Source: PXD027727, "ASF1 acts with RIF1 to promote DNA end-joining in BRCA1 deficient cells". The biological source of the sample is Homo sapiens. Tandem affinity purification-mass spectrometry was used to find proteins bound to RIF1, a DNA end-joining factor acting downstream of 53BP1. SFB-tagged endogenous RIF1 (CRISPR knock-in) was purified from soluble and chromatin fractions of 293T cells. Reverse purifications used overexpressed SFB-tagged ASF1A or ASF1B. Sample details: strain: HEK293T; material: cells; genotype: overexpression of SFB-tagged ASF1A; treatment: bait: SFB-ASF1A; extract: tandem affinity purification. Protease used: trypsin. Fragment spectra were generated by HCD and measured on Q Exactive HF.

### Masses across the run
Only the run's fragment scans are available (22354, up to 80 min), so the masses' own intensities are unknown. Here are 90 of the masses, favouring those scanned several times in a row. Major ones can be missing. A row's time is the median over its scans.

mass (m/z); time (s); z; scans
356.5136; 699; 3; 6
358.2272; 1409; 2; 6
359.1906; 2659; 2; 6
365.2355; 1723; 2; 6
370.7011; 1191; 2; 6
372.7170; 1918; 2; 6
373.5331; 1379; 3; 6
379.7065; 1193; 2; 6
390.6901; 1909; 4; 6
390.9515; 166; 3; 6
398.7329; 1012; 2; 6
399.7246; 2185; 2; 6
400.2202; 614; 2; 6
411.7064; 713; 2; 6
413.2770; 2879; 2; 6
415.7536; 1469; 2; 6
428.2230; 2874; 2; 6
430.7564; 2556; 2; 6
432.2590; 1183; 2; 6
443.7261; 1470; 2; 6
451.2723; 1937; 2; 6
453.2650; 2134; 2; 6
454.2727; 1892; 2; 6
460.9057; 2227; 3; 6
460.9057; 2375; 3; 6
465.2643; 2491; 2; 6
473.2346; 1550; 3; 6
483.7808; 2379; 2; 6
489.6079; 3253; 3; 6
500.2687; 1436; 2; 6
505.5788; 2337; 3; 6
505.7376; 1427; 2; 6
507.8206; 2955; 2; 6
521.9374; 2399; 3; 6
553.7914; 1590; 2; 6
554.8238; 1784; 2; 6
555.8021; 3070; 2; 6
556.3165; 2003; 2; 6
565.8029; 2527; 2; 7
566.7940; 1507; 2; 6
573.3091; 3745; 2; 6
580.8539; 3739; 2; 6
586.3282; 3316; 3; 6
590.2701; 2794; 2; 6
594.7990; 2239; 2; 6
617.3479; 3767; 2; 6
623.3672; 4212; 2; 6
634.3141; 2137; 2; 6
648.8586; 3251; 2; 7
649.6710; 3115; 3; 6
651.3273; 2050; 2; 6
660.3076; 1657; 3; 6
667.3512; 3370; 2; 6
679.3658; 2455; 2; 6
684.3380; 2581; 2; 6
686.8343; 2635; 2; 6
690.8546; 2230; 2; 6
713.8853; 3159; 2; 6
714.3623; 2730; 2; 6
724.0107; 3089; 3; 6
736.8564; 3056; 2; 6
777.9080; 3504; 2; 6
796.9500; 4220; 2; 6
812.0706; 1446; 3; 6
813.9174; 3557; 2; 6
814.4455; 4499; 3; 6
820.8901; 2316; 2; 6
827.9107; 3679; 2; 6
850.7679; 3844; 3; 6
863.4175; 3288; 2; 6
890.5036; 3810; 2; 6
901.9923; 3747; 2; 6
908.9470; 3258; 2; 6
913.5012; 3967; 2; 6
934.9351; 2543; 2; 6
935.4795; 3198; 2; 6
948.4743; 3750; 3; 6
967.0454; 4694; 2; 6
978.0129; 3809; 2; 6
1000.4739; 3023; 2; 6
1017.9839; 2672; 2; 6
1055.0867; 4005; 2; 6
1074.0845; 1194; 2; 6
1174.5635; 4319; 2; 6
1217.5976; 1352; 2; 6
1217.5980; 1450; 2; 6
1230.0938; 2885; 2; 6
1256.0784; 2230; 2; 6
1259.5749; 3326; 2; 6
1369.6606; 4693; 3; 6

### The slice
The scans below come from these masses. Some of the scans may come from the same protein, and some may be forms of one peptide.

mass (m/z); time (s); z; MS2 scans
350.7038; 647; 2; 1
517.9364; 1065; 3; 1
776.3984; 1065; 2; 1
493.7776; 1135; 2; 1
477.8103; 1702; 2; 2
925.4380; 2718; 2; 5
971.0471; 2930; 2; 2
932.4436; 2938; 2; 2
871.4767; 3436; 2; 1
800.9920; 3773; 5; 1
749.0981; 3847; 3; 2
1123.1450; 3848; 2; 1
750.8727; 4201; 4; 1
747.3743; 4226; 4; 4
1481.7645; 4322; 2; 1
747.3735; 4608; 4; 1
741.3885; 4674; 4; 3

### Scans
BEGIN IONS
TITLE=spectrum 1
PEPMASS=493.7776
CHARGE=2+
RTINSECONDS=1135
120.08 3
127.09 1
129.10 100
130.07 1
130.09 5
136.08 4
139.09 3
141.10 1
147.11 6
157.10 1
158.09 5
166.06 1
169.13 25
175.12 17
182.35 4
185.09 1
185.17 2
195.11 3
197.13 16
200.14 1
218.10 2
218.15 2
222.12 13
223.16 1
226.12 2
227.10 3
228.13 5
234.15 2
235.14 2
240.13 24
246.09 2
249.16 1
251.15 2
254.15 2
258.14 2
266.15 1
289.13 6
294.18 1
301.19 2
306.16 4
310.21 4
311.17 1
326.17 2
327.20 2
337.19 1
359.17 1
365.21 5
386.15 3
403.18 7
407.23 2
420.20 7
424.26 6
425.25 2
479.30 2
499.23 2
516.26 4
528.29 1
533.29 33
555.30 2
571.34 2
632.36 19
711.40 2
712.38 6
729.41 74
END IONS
Sequence: EKPVLNMR
Match probability: 99%
Protein: Chromatin assembly factor 1 subunit B (CHAF1B, Q13112)
Annotation: 158.09 [y1-NH3] | 169.13 [int PV-CO] | 175.12 [y1] | 197.13 [int PV] | 200.14 [int LN-CO] | 218.10 [int NM-CO] | 228.13 [int LN] | 240.13 [b2-H2O] | 246.09 [int NM] | 258.14 [b2] | 289.13 [y2-NH3] | 306.16 [y2] | 310.21 [int PVL] | 327.20 [a3] | 337.19 [b3-H2O] | 359.17 [int LNM] | 365.21 [y6^2] | 403.18 [y3-NH3] | 420.20 [y3] | 424.26 [int PVLN] | 516.26 [y4-NH3] | 533.29 [y4] | 555.30 [int PVLNM] | 632.36 [y5] | 712.38 [y6-NH3] | 729.41 [y6]

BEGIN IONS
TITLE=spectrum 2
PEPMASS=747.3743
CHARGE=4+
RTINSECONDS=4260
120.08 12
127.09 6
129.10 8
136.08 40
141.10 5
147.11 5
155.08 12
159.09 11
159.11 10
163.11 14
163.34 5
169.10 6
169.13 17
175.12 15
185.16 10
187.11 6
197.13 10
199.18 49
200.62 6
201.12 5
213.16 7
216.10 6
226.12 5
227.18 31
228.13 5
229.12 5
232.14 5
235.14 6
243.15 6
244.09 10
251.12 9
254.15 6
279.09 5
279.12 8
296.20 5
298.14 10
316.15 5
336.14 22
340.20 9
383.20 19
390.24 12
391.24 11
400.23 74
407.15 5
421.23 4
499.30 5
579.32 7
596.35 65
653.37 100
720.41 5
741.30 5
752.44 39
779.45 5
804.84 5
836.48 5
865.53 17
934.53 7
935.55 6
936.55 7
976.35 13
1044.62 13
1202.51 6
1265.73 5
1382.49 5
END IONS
Sequence: IIYVGSAESEEYDQVLDSVLVGPVPAGR plus an aluminium ion in place of three protons (+23.958 Da), site not determined
Match probability: 40%
Protein: Histone chaperone ASF1A (ASF1A, Q9Y294), if the peptide is right
Annotation: 127.09 [int GP-CO] | 136.08 [imm Y] | 141.10 [int PA-CO] | 155.08 [int GP] | 159.11 [int SV-CO] | 169.10 [int PA] | 169.13 [int PV-CO] | 175.12 [y1] | 185.16 [int VL-CO] | 187.11 [int SV] | 197.13 [int PV] | 199.18 [a2] | 200.62 [y4^2] | 201.12 [int LD-CO] | 213.16 [int VL] | 216.10 [int GSA] | 226.12 [int PAG] | 227.18 [b2] | 228.13 [int QV] | 229.12 [int LD] | 232.14 [y2] | 244.09 [int DQ] | 254.15 [int VGP] | 298.14 [int LDS-H2O] | 316.15 [int LDS] | 383.20 [y4-NH3] | 390.24 [b3] | 400.23 [y4] | 407.15 [int YDQ] | 499.30 [y5] | 579.32 [y6-NH3] | 596.35 [y6] | 653.37 [y7] | 752.44 [y8] | 865.53 [y9] | 1202.51 [b11]

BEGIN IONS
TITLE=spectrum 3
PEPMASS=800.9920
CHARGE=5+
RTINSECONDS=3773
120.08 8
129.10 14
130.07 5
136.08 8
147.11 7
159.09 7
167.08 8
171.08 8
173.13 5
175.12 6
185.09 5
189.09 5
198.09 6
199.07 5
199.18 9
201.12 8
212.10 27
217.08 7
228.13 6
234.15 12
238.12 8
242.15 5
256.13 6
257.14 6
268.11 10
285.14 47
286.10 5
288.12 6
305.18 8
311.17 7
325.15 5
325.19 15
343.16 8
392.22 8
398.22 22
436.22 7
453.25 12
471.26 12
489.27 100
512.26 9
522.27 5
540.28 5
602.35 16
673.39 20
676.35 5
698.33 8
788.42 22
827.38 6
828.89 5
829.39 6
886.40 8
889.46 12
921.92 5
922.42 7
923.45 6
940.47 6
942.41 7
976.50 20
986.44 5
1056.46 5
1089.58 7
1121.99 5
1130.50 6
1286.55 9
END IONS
Sequence: FHINWEDNTEKLEDAESSNPNLQSLLSTDALPSASK
Match probability: 99%
Protein: Histone chaperone ASF1A (ASF1A, Q9Y294)
Annotation: 120.08 [imm F] | 129.10 [y1-H2O] | 147.11 [y1] | 159.09 [imm W] | 167.08 [int PS-H2O] | 171.08 [int ST-H2O] | 173.13 [int SL-CO] | 185.09 [int PS] | 189.09 [int ST] | 199.07 [int ES-H2O] | 201.12 [int SL] | 212.10 [int NP] | 217.08 [int ES] | 228.13 [int IN] | 234.15 [y2] | 238.12 [int PSA-H2O] | 242.15 [int LQ] | 256.13 [int PSA] | 257.14 [a2] | 285.14 [b2] | 288.12 [int AES] | 305.18 [y3] | 325.19 [int PNL] | 343.16 [int PSAS] | 392.22 [y4] | 398.22 [b3] | 453.25 [int PNLQ] | 471.26 [y5-H2O] | 489.27 [y5] | 512.26 [b4] | 540.28 [int PNLQS] | 602.35 [y6] | 673.39 [y7] | 788.42 [y8] | 827.38 [b6] | 828.89 [b13^2] | 829.39 [b13^2+i] | 886.40 [b14^2] | 889.46 [y9] | 921.92 [b15^2] | 922.42 [b15^2+i] | 942.41 [b7] | 976.50 [y10] | 986.44 [b16^2] | 1056.46 [b8] | 1089.58 [y11] | 1130.50 [b19^2] | 1286.55 [b10]

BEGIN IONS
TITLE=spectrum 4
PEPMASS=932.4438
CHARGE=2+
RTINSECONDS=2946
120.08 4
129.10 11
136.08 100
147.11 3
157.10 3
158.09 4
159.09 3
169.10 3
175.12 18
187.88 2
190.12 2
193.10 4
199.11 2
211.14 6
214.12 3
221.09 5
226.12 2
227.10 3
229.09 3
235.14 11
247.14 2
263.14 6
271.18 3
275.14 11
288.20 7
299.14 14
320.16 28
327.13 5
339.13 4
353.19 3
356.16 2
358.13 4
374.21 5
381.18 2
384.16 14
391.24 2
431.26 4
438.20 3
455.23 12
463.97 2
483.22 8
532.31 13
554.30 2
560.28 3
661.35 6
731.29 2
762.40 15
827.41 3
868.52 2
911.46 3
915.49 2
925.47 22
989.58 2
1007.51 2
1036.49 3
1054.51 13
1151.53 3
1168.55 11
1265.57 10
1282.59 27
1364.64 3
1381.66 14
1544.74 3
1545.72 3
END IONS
Sequence: VGYYVNNEYTETE(+14.02)LR
Match probability: 90%
Protein: Histone chaperone ASF1A (ASF1A, Q9Y294)
Annotation: 129.10 [a2] | 136.08 [imm Y] | 157.10 [b2] | 158.09 [y1-NH3] | 175.12 [y1] | 193.10 [int GY-CO] | 214.12 [int VN] | 221.09 [int GY] | 229.09 [int NN] | 235.14 [int YV-CO] | 263.14 [int YV] | 271.18 [y2-NH3] | 288.20 [y2] | 299.14 [int YY-CO] | 320.16 [b3] | 327.13 [int YY] | 358.13 [int NNE] | 384.16 [int GYY] | 431.26 [y3] | 455.23 [a4] | 483.22 [b4] | 532.31 [y4] | 661.35 [y5] | 762.40 [y6] | 925.47 [y7] | 1036.49 [y8-H2O] | 1054.51 [y8] | 1151.53 [y9-NH3] | 1168.55 [y9] | 1265.57 [y10-NH3] | 1282.59 [y10] | 1364.64 [y11-NH3] | 1381.66 [y11] | 1544.74 [y12]

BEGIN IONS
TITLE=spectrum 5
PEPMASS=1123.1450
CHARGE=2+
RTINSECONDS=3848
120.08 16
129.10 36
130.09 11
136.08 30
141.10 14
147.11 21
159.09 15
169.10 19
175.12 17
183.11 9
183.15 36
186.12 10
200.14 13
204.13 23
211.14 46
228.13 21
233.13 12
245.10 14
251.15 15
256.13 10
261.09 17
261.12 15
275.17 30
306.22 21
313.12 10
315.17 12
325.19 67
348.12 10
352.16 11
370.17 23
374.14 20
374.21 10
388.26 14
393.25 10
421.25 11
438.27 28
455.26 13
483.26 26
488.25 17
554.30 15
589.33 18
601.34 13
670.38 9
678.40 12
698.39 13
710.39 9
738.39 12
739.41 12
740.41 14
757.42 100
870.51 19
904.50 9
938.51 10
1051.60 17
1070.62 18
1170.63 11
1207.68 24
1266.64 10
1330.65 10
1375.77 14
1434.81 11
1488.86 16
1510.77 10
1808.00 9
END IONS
Sequence: IPLNPYLNLHSLLPASNLAGK
Match probability: 99%
Protein: Isoform 2 of Ribonucleoprotein PTB-binding 1 (RAVER1, Q8IY67-2)
Annotation: 129.10 [y1-H2O] | 130.09 [y1-NH3] | 136.08 [imm Y] | 141.10 [int PA-CO] | 147.11 [y1] | 169.10 [int PA] | 183.15 [a2] | 186.12 [y2-H2O] | 200.14 [int LN-CO] | 204.13 [y2] | 211.14 [b2] | 228.13 [int LN] | 233.13 [int PY-CO] | 251.15 [int LH] | 256.13 [int PAS] | 261.12 [int PY] | 275.17 [y3] | 306.22 [b3-H2O] | 315.17 [int SNL] | 325.19 [int PLN] | 370.17 [int PASN] | 374.21 [int PYL] | 388.26 [y4] | 421.25 [b4-NH3] | 438.27 [b4] | 483.26 [int PASNL] | 488.25 [int LNPY] | 554.30 [int PASNLA] | 589.33 [y6] | 698.39 [b6] | 738.39 [int PYLNLH] | 739.41 [y8-H2O] | 757.42 [y8] | 870.51 [y9] | 904.50 [y17^2] | 1070.62 [y11] | 1207.68 [y12] | 1375.77 [b12] | 1434.81 [y14] | 1488.86 [b13] | 1808.00 [y17]

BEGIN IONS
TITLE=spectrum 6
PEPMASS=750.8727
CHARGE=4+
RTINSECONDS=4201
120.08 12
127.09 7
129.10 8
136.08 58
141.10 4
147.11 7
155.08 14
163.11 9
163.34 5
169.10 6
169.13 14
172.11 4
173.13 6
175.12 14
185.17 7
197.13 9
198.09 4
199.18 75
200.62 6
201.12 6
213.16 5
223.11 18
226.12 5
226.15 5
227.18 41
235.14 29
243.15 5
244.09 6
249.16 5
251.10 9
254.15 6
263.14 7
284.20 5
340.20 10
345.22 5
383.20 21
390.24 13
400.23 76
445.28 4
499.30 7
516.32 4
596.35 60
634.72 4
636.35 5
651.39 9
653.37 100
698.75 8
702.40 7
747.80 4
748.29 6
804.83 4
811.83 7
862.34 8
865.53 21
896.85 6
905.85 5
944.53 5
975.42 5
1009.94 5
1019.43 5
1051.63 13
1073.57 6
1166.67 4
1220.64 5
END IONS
Sequence: IIYVGSAESEEYDQVLDSVLVGPVPAGR and a calcium ion in place of two protons (+37.947 Da), position not fixed by the fragments
Match probability: 40%
Protein: Histone chaperone ASF1A (ASF1A, Q9Y294), if the peptide is right
Annotation: 127.09 [int GP-CO] | 136.08 [imm Y] | 141.10 [int PA-CO] | 155.08 [int GP] | 169.10 [int PA] | 169.13 [int PV-CO] | 175.12 [y1] | 185.17 [int VL-CO] | 197.13 [int PV] | 199.18 [a2] | 200.62 [y4^2] | 213.16 [int VL] | 226.12 [int PAG] | 227.18 [b2] | 235.14 [int YV-CO] | 244.09 [int DQ] | 254.15 [int VGP] | 263.14 [int YV] | 383.20 [y4-NH3] | 390.24 [b3] | 400.23 [y4] | 499.30 [y5] | 596.35 [y6] | 636.35 [y7-NH3] | 653.37 [y7] | 865.53 [y9] | 1051.63 [y11]

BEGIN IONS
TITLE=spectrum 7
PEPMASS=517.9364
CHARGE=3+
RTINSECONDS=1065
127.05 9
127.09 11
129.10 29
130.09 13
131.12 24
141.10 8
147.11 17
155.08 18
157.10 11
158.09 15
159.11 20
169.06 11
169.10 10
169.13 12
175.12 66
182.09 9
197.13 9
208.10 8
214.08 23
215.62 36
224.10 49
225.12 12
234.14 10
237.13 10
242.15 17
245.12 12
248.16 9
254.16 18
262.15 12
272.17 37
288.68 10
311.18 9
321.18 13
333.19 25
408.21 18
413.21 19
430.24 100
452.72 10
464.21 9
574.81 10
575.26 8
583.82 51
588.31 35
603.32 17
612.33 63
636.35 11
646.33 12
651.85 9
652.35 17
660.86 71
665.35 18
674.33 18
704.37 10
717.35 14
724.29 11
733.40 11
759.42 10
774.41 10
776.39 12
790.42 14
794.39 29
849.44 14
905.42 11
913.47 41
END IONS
Sequence: GSSPGPRPVEGTPASR
Match probability: 99%
Protein: Chromatin assembly factor 1 subunit B (CHAF1B, Q13112)
Annotation: 127.05 [b2-H2O] | 127.09 [int PG-CO] | 141.10 [int PA-CO] | 155.08 [int PG] | 158.09 [y1-NH3] | 169.10 [int PA] | 169.13 [int PV-CO] | 175.12 [y1] | 197.13 [int PV] | 214.08 [b3-H2O] | 215.62 [y4^2] | 245.12 [y2-NH3] | 254.16 [int PR] | 262.15 [y2] | 311.18 [int GPR] | 333.19 [y3] | 413.21 [y4-NH3] | 430.24 [y4] | 574.81 [y11-H2O^2] | 583.82 [y11^2] | 588.31 [y6] | 603.32 [y12-H2O^2] | 612.33 [y12^2] | 636.35 [int PRPVEG] | 651.85 [y13-H2O^2] | 652.35 [y13-NH3^2] | 660.86 [y13^2] | 704.37 [y14^2] | 717.35 [y7] | 913.47 [y9]

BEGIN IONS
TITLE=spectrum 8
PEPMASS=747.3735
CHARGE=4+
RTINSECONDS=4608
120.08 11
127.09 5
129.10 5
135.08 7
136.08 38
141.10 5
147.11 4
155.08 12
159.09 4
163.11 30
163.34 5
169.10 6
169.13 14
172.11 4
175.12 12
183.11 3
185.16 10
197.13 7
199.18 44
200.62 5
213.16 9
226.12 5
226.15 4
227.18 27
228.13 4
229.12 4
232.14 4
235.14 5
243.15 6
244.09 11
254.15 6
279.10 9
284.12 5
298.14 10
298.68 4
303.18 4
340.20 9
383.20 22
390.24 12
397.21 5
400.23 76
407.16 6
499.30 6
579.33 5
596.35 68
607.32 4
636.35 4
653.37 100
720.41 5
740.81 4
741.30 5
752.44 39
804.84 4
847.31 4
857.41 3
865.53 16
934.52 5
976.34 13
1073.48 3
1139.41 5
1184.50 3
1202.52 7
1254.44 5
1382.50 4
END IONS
Sequence: IIYVGSAESEEYDQVLDSVLVGPVPAGR with an aluminium ion in place of three protons (+23.958 Da); the site is not settled
Match probability: 90%
Protein: Histone chaperone ASF1A (ASF1A, Q9Y294)
Annotation: 127.09 [int GP-CO] | 136.08 [imm Y] | 141.10 [int PA-CO] | 155.08 [int GP] | 169.10 [int PA] | 169.13 [int PV-CO] | 175.12 [y1] | 185.16 [int VL-CO] | 197.13 [int PV] | 199.18 [a2] | 200.62 [y4^2] | 213.16 [int VL] | 226.12 [int PAG] | 227.18 [b2] | 228.13 [int QV] | 229.12 [int LD] | 232.14 [y2] | 244.09 [int DQ] | 254.15 [int VGP] | 279.10 [int YD] | 298.68 [y6^2] | 303.18 [y3] | 383.20 [y4-NH3] | 390.24 [b3] | 400.23 [y4] | 407.16 [int YDQ] | 499.30 [y5] | 579.33 [y6-NH3] | 596.35 [y6] | 636.35 [y7-NH3] | 653.37 [y7] | 752.44 [y8] | 857.41 [b8] | 865.53 [y9] | 1073.48 [b10] | 1184.50 [b11-H2O] | 1202.52 [b11]

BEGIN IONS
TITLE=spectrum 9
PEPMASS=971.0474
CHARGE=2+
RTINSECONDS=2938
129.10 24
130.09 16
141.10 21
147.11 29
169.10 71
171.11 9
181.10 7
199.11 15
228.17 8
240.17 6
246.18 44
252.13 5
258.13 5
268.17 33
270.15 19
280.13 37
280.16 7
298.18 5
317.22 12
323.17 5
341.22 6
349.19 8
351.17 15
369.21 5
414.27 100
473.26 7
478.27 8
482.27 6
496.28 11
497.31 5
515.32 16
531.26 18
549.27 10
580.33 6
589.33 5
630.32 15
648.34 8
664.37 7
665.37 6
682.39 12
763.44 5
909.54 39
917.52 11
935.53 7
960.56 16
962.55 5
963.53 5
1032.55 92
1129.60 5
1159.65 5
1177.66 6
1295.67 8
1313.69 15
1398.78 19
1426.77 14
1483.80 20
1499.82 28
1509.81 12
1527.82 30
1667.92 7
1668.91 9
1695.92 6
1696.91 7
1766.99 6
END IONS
Sequence: (-17.03)-QAPAPTVIRDPPSITPAVK
Match probability: 99%
Protein: Chromatin assembly factor 1 subunit B (CHAF1B, Q13112)
Annotation: 129.10 [y1-H2O] | 130.09 [y1-NH3] | 141.10 [int AP-CO] | 147.11 [y1] | 169.10 [int AP] | 171.11 [int AV] | 181.10 [int PT-H2O] | 199.11 [int PT] | 228.17 [y2-H2O] | 246.18 [y2] | 252.13 [a3] | 268.17 [int PAV] | 270.15 [int APT] | 280.13 [b3] | 280.16 [int PTV-H2O] | 298.18 [int PTV] | 317.22 [y3] | 323.17 [a4] | 351.17 [b4] | 369.21 [int APTV] | 414.27 [y4] | 496.28 [int PPSIT] | 497.31 [y5-H2O] | 515.32 [y5] | 531.26 [b6-H2O] | 549.27 [b6] | 630.32 [b7-H2O] | 648.34 [b7] | 682.39 [int PTVIRD] | 909.54 [y9] | 917.52 [b9] | 1032.55 [b10] | 1129.60 [b11] | 1295.67 [b13-H2O] | 1313.69 [b13] | 1398.78 [a14] | 1426.77 [b14] | 1499.82 [a15] | 1509.81 [b15-H2O] | 1527.82 [b15] | 1667.92 [a17] | 1668.91 [a17+i] | 1695.92 [b17]

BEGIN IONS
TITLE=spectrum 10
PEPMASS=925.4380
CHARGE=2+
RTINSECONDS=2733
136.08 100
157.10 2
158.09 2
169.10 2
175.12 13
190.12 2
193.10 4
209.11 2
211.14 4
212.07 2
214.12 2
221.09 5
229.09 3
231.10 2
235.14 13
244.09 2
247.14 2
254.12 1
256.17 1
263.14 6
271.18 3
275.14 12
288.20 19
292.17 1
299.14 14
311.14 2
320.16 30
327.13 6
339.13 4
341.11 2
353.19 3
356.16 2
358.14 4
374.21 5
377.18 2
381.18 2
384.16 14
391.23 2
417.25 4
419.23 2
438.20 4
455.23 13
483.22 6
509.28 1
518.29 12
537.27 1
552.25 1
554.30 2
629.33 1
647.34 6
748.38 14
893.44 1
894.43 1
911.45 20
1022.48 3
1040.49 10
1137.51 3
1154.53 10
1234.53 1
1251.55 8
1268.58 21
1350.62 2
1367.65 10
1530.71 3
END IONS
Against scan 4, the neutral mass is about 14.01 Da lighter. Shared peaks include that scan's b2, b3, b4, y1 and y2. Shifted by that mass: that scan's y3 to 417.25, y4 to 518.29, y5 to 647.34, y6 to 748.38, y7 to 911.45.
Sequence: VGYYVNNEYTETELR
Match probability: 99%
Protein: Histone chaperone ASF1A (ASF1A, Q9Y294)
Annotation: 136.08 [imm Y] | 157.10 [b2] | 158.09 [y1-NH3] | 175.12 [y1] | 193.10 [int GY-CO] | 214.12 [int VN] | 221.09 [int GY] | 229.09 [int NN] | 231.10 [int TE] | 235.14 [int YV-CO] | 244.09 [int NE] | 263.14 [int YV] | 271.18 [y2-NH3] | 288.20 [y2] | 292.17 [a3] | 299.14 [int YY-CO] | 320.16 [b3] | 327.13 [int YY] | 358.14 [int NNE] | 377.18 [int YVN] | 384.16 [int GYY] | 417.25 [y3] | 455.23 [a4] | 483.22 [b4] | 518.29 [y4] | 629.33 [y5-H2O] | 647.34 [y5] | 748.38 [y6] | 893.44 [y7-H2O] | 894.43 [y7-NH3] | 911.45 [y7] | 1022.48 [y8-H2O] | 1040.49 [y8] | 1137.51 [y9-NH3] | 1154.53 [y9] | 1251.55 [y10-NH3] | 1268.58 [y10] | 1350.62 [y11-NH3] | 1367.65 [y11] | 1530.71 [y12]

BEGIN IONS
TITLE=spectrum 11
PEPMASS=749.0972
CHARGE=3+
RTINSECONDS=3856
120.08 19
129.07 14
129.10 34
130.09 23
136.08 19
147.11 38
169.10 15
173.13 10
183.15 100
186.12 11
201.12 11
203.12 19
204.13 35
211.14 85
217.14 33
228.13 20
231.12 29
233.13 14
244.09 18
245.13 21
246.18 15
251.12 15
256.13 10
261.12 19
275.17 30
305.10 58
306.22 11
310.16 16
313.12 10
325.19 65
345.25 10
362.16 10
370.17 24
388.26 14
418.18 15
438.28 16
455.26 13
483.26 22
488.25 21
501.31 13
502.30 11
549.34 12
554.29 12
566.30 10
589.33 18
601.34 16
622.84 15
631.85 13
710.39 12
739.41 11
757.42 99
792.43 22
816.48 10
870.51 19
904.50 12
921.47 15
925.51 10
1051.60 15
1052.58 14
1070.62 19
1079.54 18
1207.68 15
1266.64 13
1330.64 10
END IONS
Same neutral mass as scan 5, in a different charge state and at about the same time. The peaks in common include that scan's y3, y4, y6, y8, y9, y11, y12 and y17^2.
Sequence: IPLNPYLNLHSLLPASNLAGK
Match probability: 99%
Protein: Isoform 2 of Ribonucleoprotein PTB-binding 1 (RAVER1, Q8IY67-2)
Annotation: 129.07 [int AG] | 129.10 [y1-H2O] | 130.09 [y1-NH3] | 136.08 [imm Y] | 147.11 [y1] | 169.10 [int PA] | 173.13 [int SL-CO] | 183.15 [a2] | 186.12 [y2-H2O] | 201.12 [int SL] | 204.13 [y2] | 211.14 [b2] | 228.13 [int LN] | 233.13 [int PY-CO] | 256.13 [int PAS] | 261.12 [int PY] | 275.17 [y3] | 306.22 [b3-H2O] | 325.19 [int PLN] | 370.17 [int PASN] | 388.26 [y4] | 483.26 [int PASNL] | 488.25 [int LNPY] | 502.30 [y5] | 554.29 [int PASNLA] | 589.33 [y6] | 601.34 [int PYLNL] | 622.84 [b11-H2O^2] | 631.85 [b11^2] | 739.41 [y8-H2O] | 757.42 [y8] | 870.51 [y9] | 904.50 [y17^2] | 925.51 [b8] | 1070.62 [y11] | 1207.68 [y12]

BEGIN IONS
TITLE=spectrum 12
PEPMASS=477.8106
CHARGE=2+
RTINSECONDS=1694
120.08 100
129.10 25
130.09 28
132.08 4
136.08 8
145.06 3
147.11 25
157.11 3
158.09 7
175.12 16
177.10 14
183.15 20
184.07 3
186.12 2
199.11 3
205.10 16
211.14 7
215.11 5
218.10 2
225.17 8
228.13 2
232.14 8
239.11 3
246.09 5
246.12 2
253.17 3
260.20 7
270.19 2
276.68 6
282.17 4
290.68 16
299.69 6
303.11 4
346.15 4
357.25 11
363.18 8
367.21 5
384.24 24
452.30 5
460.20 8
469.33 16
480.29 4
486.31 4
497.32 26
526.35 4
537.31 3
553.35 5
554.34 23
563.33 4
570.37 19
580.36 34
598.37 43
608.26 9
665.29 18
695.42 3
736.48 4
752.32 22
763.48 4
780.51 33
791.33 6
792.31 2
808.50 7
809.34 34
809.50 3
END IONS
Sequence: RINLTPLK
Match probability: 99%
Protein: Chromatin assembly factor 1 subunit B (CHAF1B, Q13112)
Annotation: 129.10 [y1-H2O] | 130.09 [y1-NH3] | 147.11 [y1] | 253.17 [b2-NH3] | 260.20 [y2] | 270.19 [b2] | 290.68 [b5-H2O^2] | 299.69 [b5^2] | 357.25 [y3] | 367.21 [b3-NH3] | 384.24 [b3] | 469.33 [a4] | 480.29 [b4-NH3] | 497.32 [b4] | 570.37 [a5] | 580.36 [b5-H2O] | 598.37 [b5] | 695.42 [b6] | 780.51 [a7] | 808.50 [b7]
Likely also present: FGSGMNMGR/2 at m/z 478.71, with 175.12 [y1] | 205.10 [b2] | 232.14 [y2] | 363.18 [y3] | 608.26 [y5] | 665.29 [y6] | 752.32 [y7] | 809.34 [y8]

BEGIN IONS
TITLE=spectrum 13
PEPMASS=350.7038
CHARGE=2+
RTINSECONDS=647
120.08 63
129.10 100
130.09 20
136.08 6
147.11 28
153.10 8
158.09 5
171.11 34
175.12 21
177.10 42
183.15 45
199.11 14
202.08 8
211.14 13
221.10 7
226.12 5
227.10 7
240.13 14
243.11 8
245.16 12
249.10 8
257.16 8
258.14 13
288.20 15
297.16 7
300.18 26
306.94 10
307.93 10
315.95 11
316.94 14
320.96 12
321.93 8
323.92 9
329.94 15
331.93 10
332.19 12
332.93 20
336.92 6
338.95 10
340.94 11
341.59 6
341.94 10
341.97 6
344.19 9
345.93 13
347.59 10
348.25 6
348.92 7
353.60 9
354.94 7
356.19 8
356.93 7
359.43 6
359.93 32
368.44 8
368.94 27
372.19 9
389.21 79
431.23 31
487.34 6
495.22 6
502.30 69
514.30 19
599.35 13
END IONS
Sequence: TPLGGQK
Match probability: 99%
Protein: Isoform 2 of Ribonucleoprotein PTB-binding 1 (RAVER1, Q8IY67-2)
Annotation: 129.10 [y1-H2O] | 130.09 [y1-NH3] | 147.11 [y1] | 171.11 [a2] | 199.11 [b2] | 243.11 [int GGQ] | 257.16 [y2-H2O] | 258.14 [y2-NH3] | 300.18 [y6^2] | 332.19 [y3] | 356.19 [int LGGQ] | 372.19 [y4-NH3] | 389.21 [y4] | 502.30 [y5] | 599.35 [y6]

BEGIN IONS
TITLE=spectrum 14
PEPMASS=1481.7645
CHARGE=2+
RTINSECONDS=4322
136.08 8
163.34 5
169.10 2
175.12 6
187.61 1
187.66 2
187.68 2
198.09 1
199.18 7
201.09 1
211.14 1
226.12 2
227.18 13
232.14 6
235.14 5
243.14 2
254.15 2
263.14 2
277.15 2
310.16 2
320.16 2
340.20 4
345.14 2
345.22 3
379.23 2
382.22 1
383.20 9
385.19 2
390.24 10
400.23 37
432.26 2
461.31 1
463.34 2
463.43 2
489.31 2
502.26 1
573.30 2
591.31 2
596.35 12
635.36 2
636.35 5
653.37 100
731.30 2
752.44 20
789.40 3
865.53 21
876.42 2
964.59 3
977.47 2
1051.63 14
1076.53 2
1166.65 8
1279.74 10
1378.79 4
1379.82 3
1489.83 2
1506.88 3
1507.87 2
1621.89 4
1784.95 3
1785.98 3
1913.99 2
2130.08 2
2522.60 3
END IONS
Relative to scan 8, the neutral mass is about 23.95 Da lighter. Recurring here: that scan's b3, y1, y2, y4, y6, y7, y8 and y9.
Sequence: IIYVGSAESEEYDQVLDSVLVGPVPAGR
Match probability: 99%
Protein: Histone chaperone ASF1A (ASF1A, Q9Y294)
Annotation: 136.08 [imm Y] | 169.10 [int PA] | 175.12 [y1] | 199.18 [a2] | 201.09 [int AE] | 226.12 [int PAG] | 227.18 [b2] | 232.14 [y2] | 235.14 [int YV-CO] | 254.15 [int VGP] | 263.14 [int YV] | 277.15 [int IY] | 320.16 [int YVG] | 345.14 [int GSAE] | 382.22 [y4-H2O] | 383.20 [y4-NH3] | 390.24 [b3] | 400.23 [y4] | 461.31 [a4] | 489.31 [b4] | 596.35 [y6] | 636.35 [y7-NH3] | 653.37 [y7] | 752.44 [y8] | 865.53 [y9] | 964.59 [y10] | 1051.63 [y11] | 1166.65 [y12] | 1279.74 [y13] | 1489.83 [y15-NH3] | 1621.89 [y16] | 1784.95 [y17] | 1913.99 [y18] | 2130.08 [y20]

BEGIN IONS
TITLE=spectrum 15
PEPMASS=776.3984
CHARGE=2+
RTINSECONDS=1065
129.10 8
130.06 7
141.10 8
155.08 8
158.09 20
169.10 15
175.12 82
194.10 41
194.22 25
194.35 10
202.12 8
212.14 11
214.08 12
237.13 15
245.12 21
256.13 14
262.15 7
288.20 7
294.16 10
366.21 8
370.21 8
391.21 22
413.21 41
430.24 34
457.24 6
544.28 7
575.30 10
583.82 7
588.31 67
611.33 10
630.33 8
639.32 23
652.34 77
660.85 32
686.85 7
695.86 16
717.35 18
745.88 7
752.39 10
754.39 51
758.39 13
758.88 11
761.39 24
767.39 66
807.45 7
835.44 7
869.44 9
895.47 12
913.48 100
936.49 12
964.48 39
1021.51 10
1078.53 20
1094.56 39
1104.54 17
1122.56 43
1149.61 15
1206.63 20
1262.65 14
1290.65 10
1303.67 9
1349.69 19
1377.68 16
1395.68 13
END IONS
Same neutral mass as scan 7, at another charge and at about the same time. The peaks in common include that scan's y1, y2, y4, y6, y7, y9, y11^2 and y13^2.
Sequence: GSSPGPRPVEGTPASR
Match probability: 99%
Protein: Chromatin assembly factor 1 subunit B (CHAF1B, Q13112)
Annotation: 141.10 [int PA-CO] | 155.08 [int PG] | 158.09 [y1-NH3] | 169.10 [int PA] | 175.12 [y1] | 214.08 [b3-H2O] | 245.12 [y2-NH3] | 256.13 [int GTP] | 262.15 [y2] | 413.21 [y4-NH3] | 430.24 [y4] | 457.24 [y9^2] | 575.30 [y11-NH3^2] | 583.82 [y11^2] | 588.31 [y6] | 611.33 [a7] | 639.32 [b7] | 652.34 [y13-NH3^2] | 660.85 [y13^2] | 695.86 [y14-NH3^2] | 717.35 [y7] | 767.39 [parent-H2O^2] | 807.45 [a9] | 835.44 [b9] | 895.47 [y9-H2O] | 913.48 [y9] | 936.49 [a10] | 964.48 [b10] | 1021.51 [b11] | 1094.56 [a12] | 1104.54 [b12-H2O] | 1122.56 [b12] | 1149.61 [y11-NH3] | 1206.63 [y12-NH3] | 1262.65 [a14] | 1290.65 [b14] | 1303.67 [y13-NH3] | 1349.69 [a15] | 1377.68 [b15]

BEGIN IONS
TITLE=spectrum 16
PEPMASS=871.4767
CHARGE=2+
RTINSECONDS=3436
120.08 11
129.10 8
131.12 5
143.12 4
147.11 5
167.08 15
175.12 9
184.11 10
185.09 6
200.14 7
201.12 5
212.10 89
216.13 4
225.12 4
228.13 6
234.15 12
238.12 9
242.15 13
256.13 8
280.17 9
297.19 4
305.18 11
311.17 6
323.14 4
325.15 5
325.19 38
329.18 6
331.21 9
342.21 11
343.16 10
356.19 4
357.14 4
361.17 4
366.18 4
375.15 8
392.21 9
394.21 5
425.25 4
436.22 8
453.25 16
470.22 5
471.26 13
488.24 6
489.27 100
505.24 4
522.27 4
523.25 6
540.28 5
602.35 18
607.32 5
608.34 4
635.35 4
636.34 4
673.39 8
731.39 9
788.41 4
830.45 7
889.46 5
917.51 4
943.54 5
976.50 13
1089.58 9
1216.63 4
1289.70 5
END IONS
Against scan 3, the neutral mass is about 2258.98 Da lighter. The peaks in common include that scan's y4, y5, y6, y7, y8, y9, y10 and y11.
Sequence: PNLQSLLSTDALPSASK
Match probability: 99%
Protein: Histone chaperone ASF1A (ASF1A, Q9Y294)
Annotation: 129.10 [y1-H2O] | 147.11 [y1] | 167.08 [int PS-H2O] | 184.11 [a2] | 185.09 [int PS] | 200.14 [int NL-CO] | 201.12 [int SL] | 212.10 [b2] | 216.13 [y2-H2O] | 228.13 [int NL] | 234.15 [y2] | 238.12 [int PSA-H2O] | 242.15 [int LQ] | 256.13 [int PSA] | 297.19 [a3] | 305.18 [y3] | 311.17 [int LQS-H2O] | 325.19 [b3] | 329.18 [int LQS] | 343.16 [int PSAS] | 356.19 [int NLQ] | 375.15 [int STDA] | 392.21 [y4] | 425.25 [a4] | 436.22 [b4-NH3] | 453.25 [b4] | 471.26 [y5-H2O] | 489.27 [y5] | 522.27 [b5-H2O] | 523.25 [b5-NH3] | 540.28 [b5] | 602.35 [y6] | 635.35 [b6-H2O] | 636.34 [b6-NH3] | 673.39 [y7] | 788.41 [y8] | 889.46 [y9] | 976.50 [y10] | 1089.58 [y11] | 1289.70 [y13]

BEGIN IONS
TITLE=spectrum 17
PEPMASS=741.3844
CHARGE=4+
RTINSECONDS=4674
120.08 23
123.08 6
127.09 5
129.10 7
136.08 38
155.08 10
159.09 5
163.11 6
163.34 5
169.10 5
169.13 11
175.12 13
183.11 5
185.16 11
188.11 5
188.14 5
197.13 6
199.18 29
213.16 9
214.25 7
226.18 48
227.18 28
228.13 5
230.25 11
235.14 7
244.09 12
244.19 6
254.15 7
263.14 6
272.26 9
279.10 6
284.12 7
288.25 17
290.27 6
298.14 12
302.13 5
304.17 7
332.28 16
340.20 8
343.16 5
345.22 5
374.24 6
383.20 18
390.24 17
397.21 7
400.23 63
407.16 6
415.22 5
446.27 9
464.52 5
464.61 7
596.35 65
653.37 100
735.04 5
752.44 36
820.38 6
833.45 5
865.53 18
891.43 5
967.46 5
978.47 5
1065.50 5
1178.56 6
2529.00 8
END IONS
The same neutral mass as scan 14, in a different charge state, but 6 min later. Recurring here: scan 14's b2, b3, y1, y4, y6, y7, y8 and y9.
Sequence: IIYVGSAESEEYDQVLDSVLVGPVPAGR
Match probability: 90%
Protein: Histone chaperone ASF1A (ASF1A, Q9Y294)
Annotation: 127.09 [int GP-CO] | 136.08 [imm Y] | 155.08 [int GP] | 169.10 [int PA] | 169.13 [int PV-CO] | 175.12 [y1] | 185.16 [int VL-CO] | 197.13 [int PV] | 199.18 [a2] | 213.16 [int VL] | 227.18 [b2] | 228.13 [int QV] | 235.14 [int YV-CO] | 244.09 [int DQ] | 254.15 [int VGP] | 263.14 [int YV] | 279.10 [int YD] | 284.12 [int DSV-H2O] | 302.13 [int DSV] | 343.16 [int DQV] | 383.20 [y4-NH3] | 390.24 [b3] | 400.23 [y4] | 407.16 [int YDQ] | 415.22 [int VLDS] | 596.35 [y6] | 653.37 [y7] | 752.44 [y8] | 833.45 [b8] | 865.53 [y9] | 1178.56 [b11]

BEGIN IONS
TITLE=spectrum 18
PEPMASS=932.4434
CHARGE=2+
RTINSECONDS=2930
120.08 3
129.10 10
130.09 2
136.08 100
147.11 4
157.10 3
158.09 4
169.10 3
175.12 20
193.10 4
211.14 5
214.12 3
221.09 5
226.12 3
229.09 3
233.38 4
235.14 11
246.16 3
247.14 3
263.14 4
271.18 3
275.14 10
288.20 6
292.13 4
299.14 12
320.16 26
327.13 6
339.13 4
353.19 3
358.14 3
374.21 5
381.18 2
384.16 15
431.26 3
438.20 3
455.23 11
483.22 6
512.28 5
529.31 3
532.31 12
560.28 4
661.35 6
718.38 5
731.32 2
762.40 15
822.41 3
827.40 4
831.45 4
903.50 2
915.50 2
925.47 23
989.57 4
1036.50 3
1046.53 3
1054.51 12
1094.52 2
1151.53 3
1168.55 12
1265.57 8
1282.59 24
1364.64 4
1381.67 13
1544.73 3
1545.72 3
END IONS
The same precursor as scan 4 and at about the same time. Shared peaks include that scan's y5, y6, y7, y8, y9, y10, y11 and y12.
Sequence: VGYYVNNEYTETE(+14.02)LR
Match probability: 90%
Protein: Histone chaperone ASF1A (ASF1A, Q9Y294)
Annotation: 129.10 [a2] | 136.08 [imm Y] | 157.10 [b2] | 158.09 [y1-NH3] | 175.12 [y1] | 193.10 [int GY-CO] | 214.12 [int VN] | 221.09 [int GY] | 229.09 [int NN] | 235.14 [int YV-CO] | 263.14 [int YV] | 271.18 [y2-NH3] | 288.20 [y2] | 299.14 [int YY-CO] | 320.16 [b3] | 327.13 [int YY] | 358.14 [int NNE] | 384.16 [int GYY] | 431.26 [y3] | 455.23 [a4] | 483.22 [b4] | 532.31 [y4] | 661.35 [y5] | 762.40 [y6] | 925.47 [y7] | 1036.50 [y8-H2O] | 1054.51 [y8] | 1151.53 [y9-NH3] | 1168.55 [y9] | 1265.57 [y10-NH3] | 1282.59 [y10] | 1364.64 [y11-NH3] | 1381.67 [y11] | 1544.73 [y12] | 1545.72 [y12+i]

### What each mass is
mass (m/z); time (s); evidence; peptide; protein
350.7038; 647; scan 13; TPLGGQK; RAVER1
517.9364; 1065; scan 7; GSSPGPRPVEGTPASR; CHAF1B
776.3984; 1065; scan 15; GSSPGPRPVEGTPASR; CHAF1B
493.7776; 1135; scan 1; EKPVLNMR; CHAF1B
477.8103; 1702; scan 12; RINLTPLK; CHAF1B
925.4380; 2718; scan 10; VGYYVNNEYTETELR; ASF1A
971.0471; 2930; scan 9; (-17.03)-QAPAPTVIRDPPSITPAVK; CHAF1B
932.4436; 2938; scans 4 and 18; VGYYVNNEYTETE(+14.02)LR; ASF1A
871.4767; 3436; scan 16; PNLQSLLSTDALPSASK; ASF1A
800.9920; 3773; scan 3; FHINWEDNTEKLEDAESSNPNLQSLLSTDALPSASK; ASF1A
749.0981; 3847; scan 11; IPLNPYLNLHSLLPASNLAGK; RAVER1
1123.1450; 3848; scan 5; IPLNPYLNLHSLLPASNLAGK; RAVER1
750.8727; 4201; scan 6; IIYVGSAESEEYDQVLDSVLVGPVPAGR with a calcium ion in place of two protons (+37.947 Da); the site is not settled (only a guess); ASF1A, if the peptide is right
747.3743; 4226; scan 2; IIYVGSAESEEYDQVLDSVLVGPVPAGR + an aluminium ion in place of three protons (+23.958 Da) (site open) (only a guess); ASF1A, if the peptide is right
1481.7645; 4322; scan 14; IIYVGSAESEEYDQVLDSVLVGPVPAGR; ASF1A
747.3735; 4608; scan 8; IIYVGSAESEEYDQVLDSVLVGPVPAGR with an aluminium ion in place of three protons (+23.958 Da) (unlocalised); ASF1A
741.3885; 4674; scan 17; IIYVGSAESEEYDQVLDSVLVGPVPAGR; ASF1A

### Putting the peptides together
- Scans 1, 7, 9, 12 and 15: 4 peptides of Chromatin assembly factor 1 subunit B (CHAF1B, Q13112). These scans cover residues 386-393, 408-423, 439-457 and 499-506 of its 559 residues.
- Scans 3, 4, 8, 10, 14, 16, 17 and 18: 4 peptides of Histone chaperone ASF1A (ASF1A, Q9Y294). These scans cover residues 42-69, 109-123 and 149-184 of its 204 residues. Scans 2 and 6 may belong here too.
- Scans 5, 11 and 13: 2 peptides of Isoform 2 of Ribonucleoprotein PTB-binding 1 (RAVER1, Q8IY67-2). These scans cover residues 504-524 and 692-698 of its 739 residues.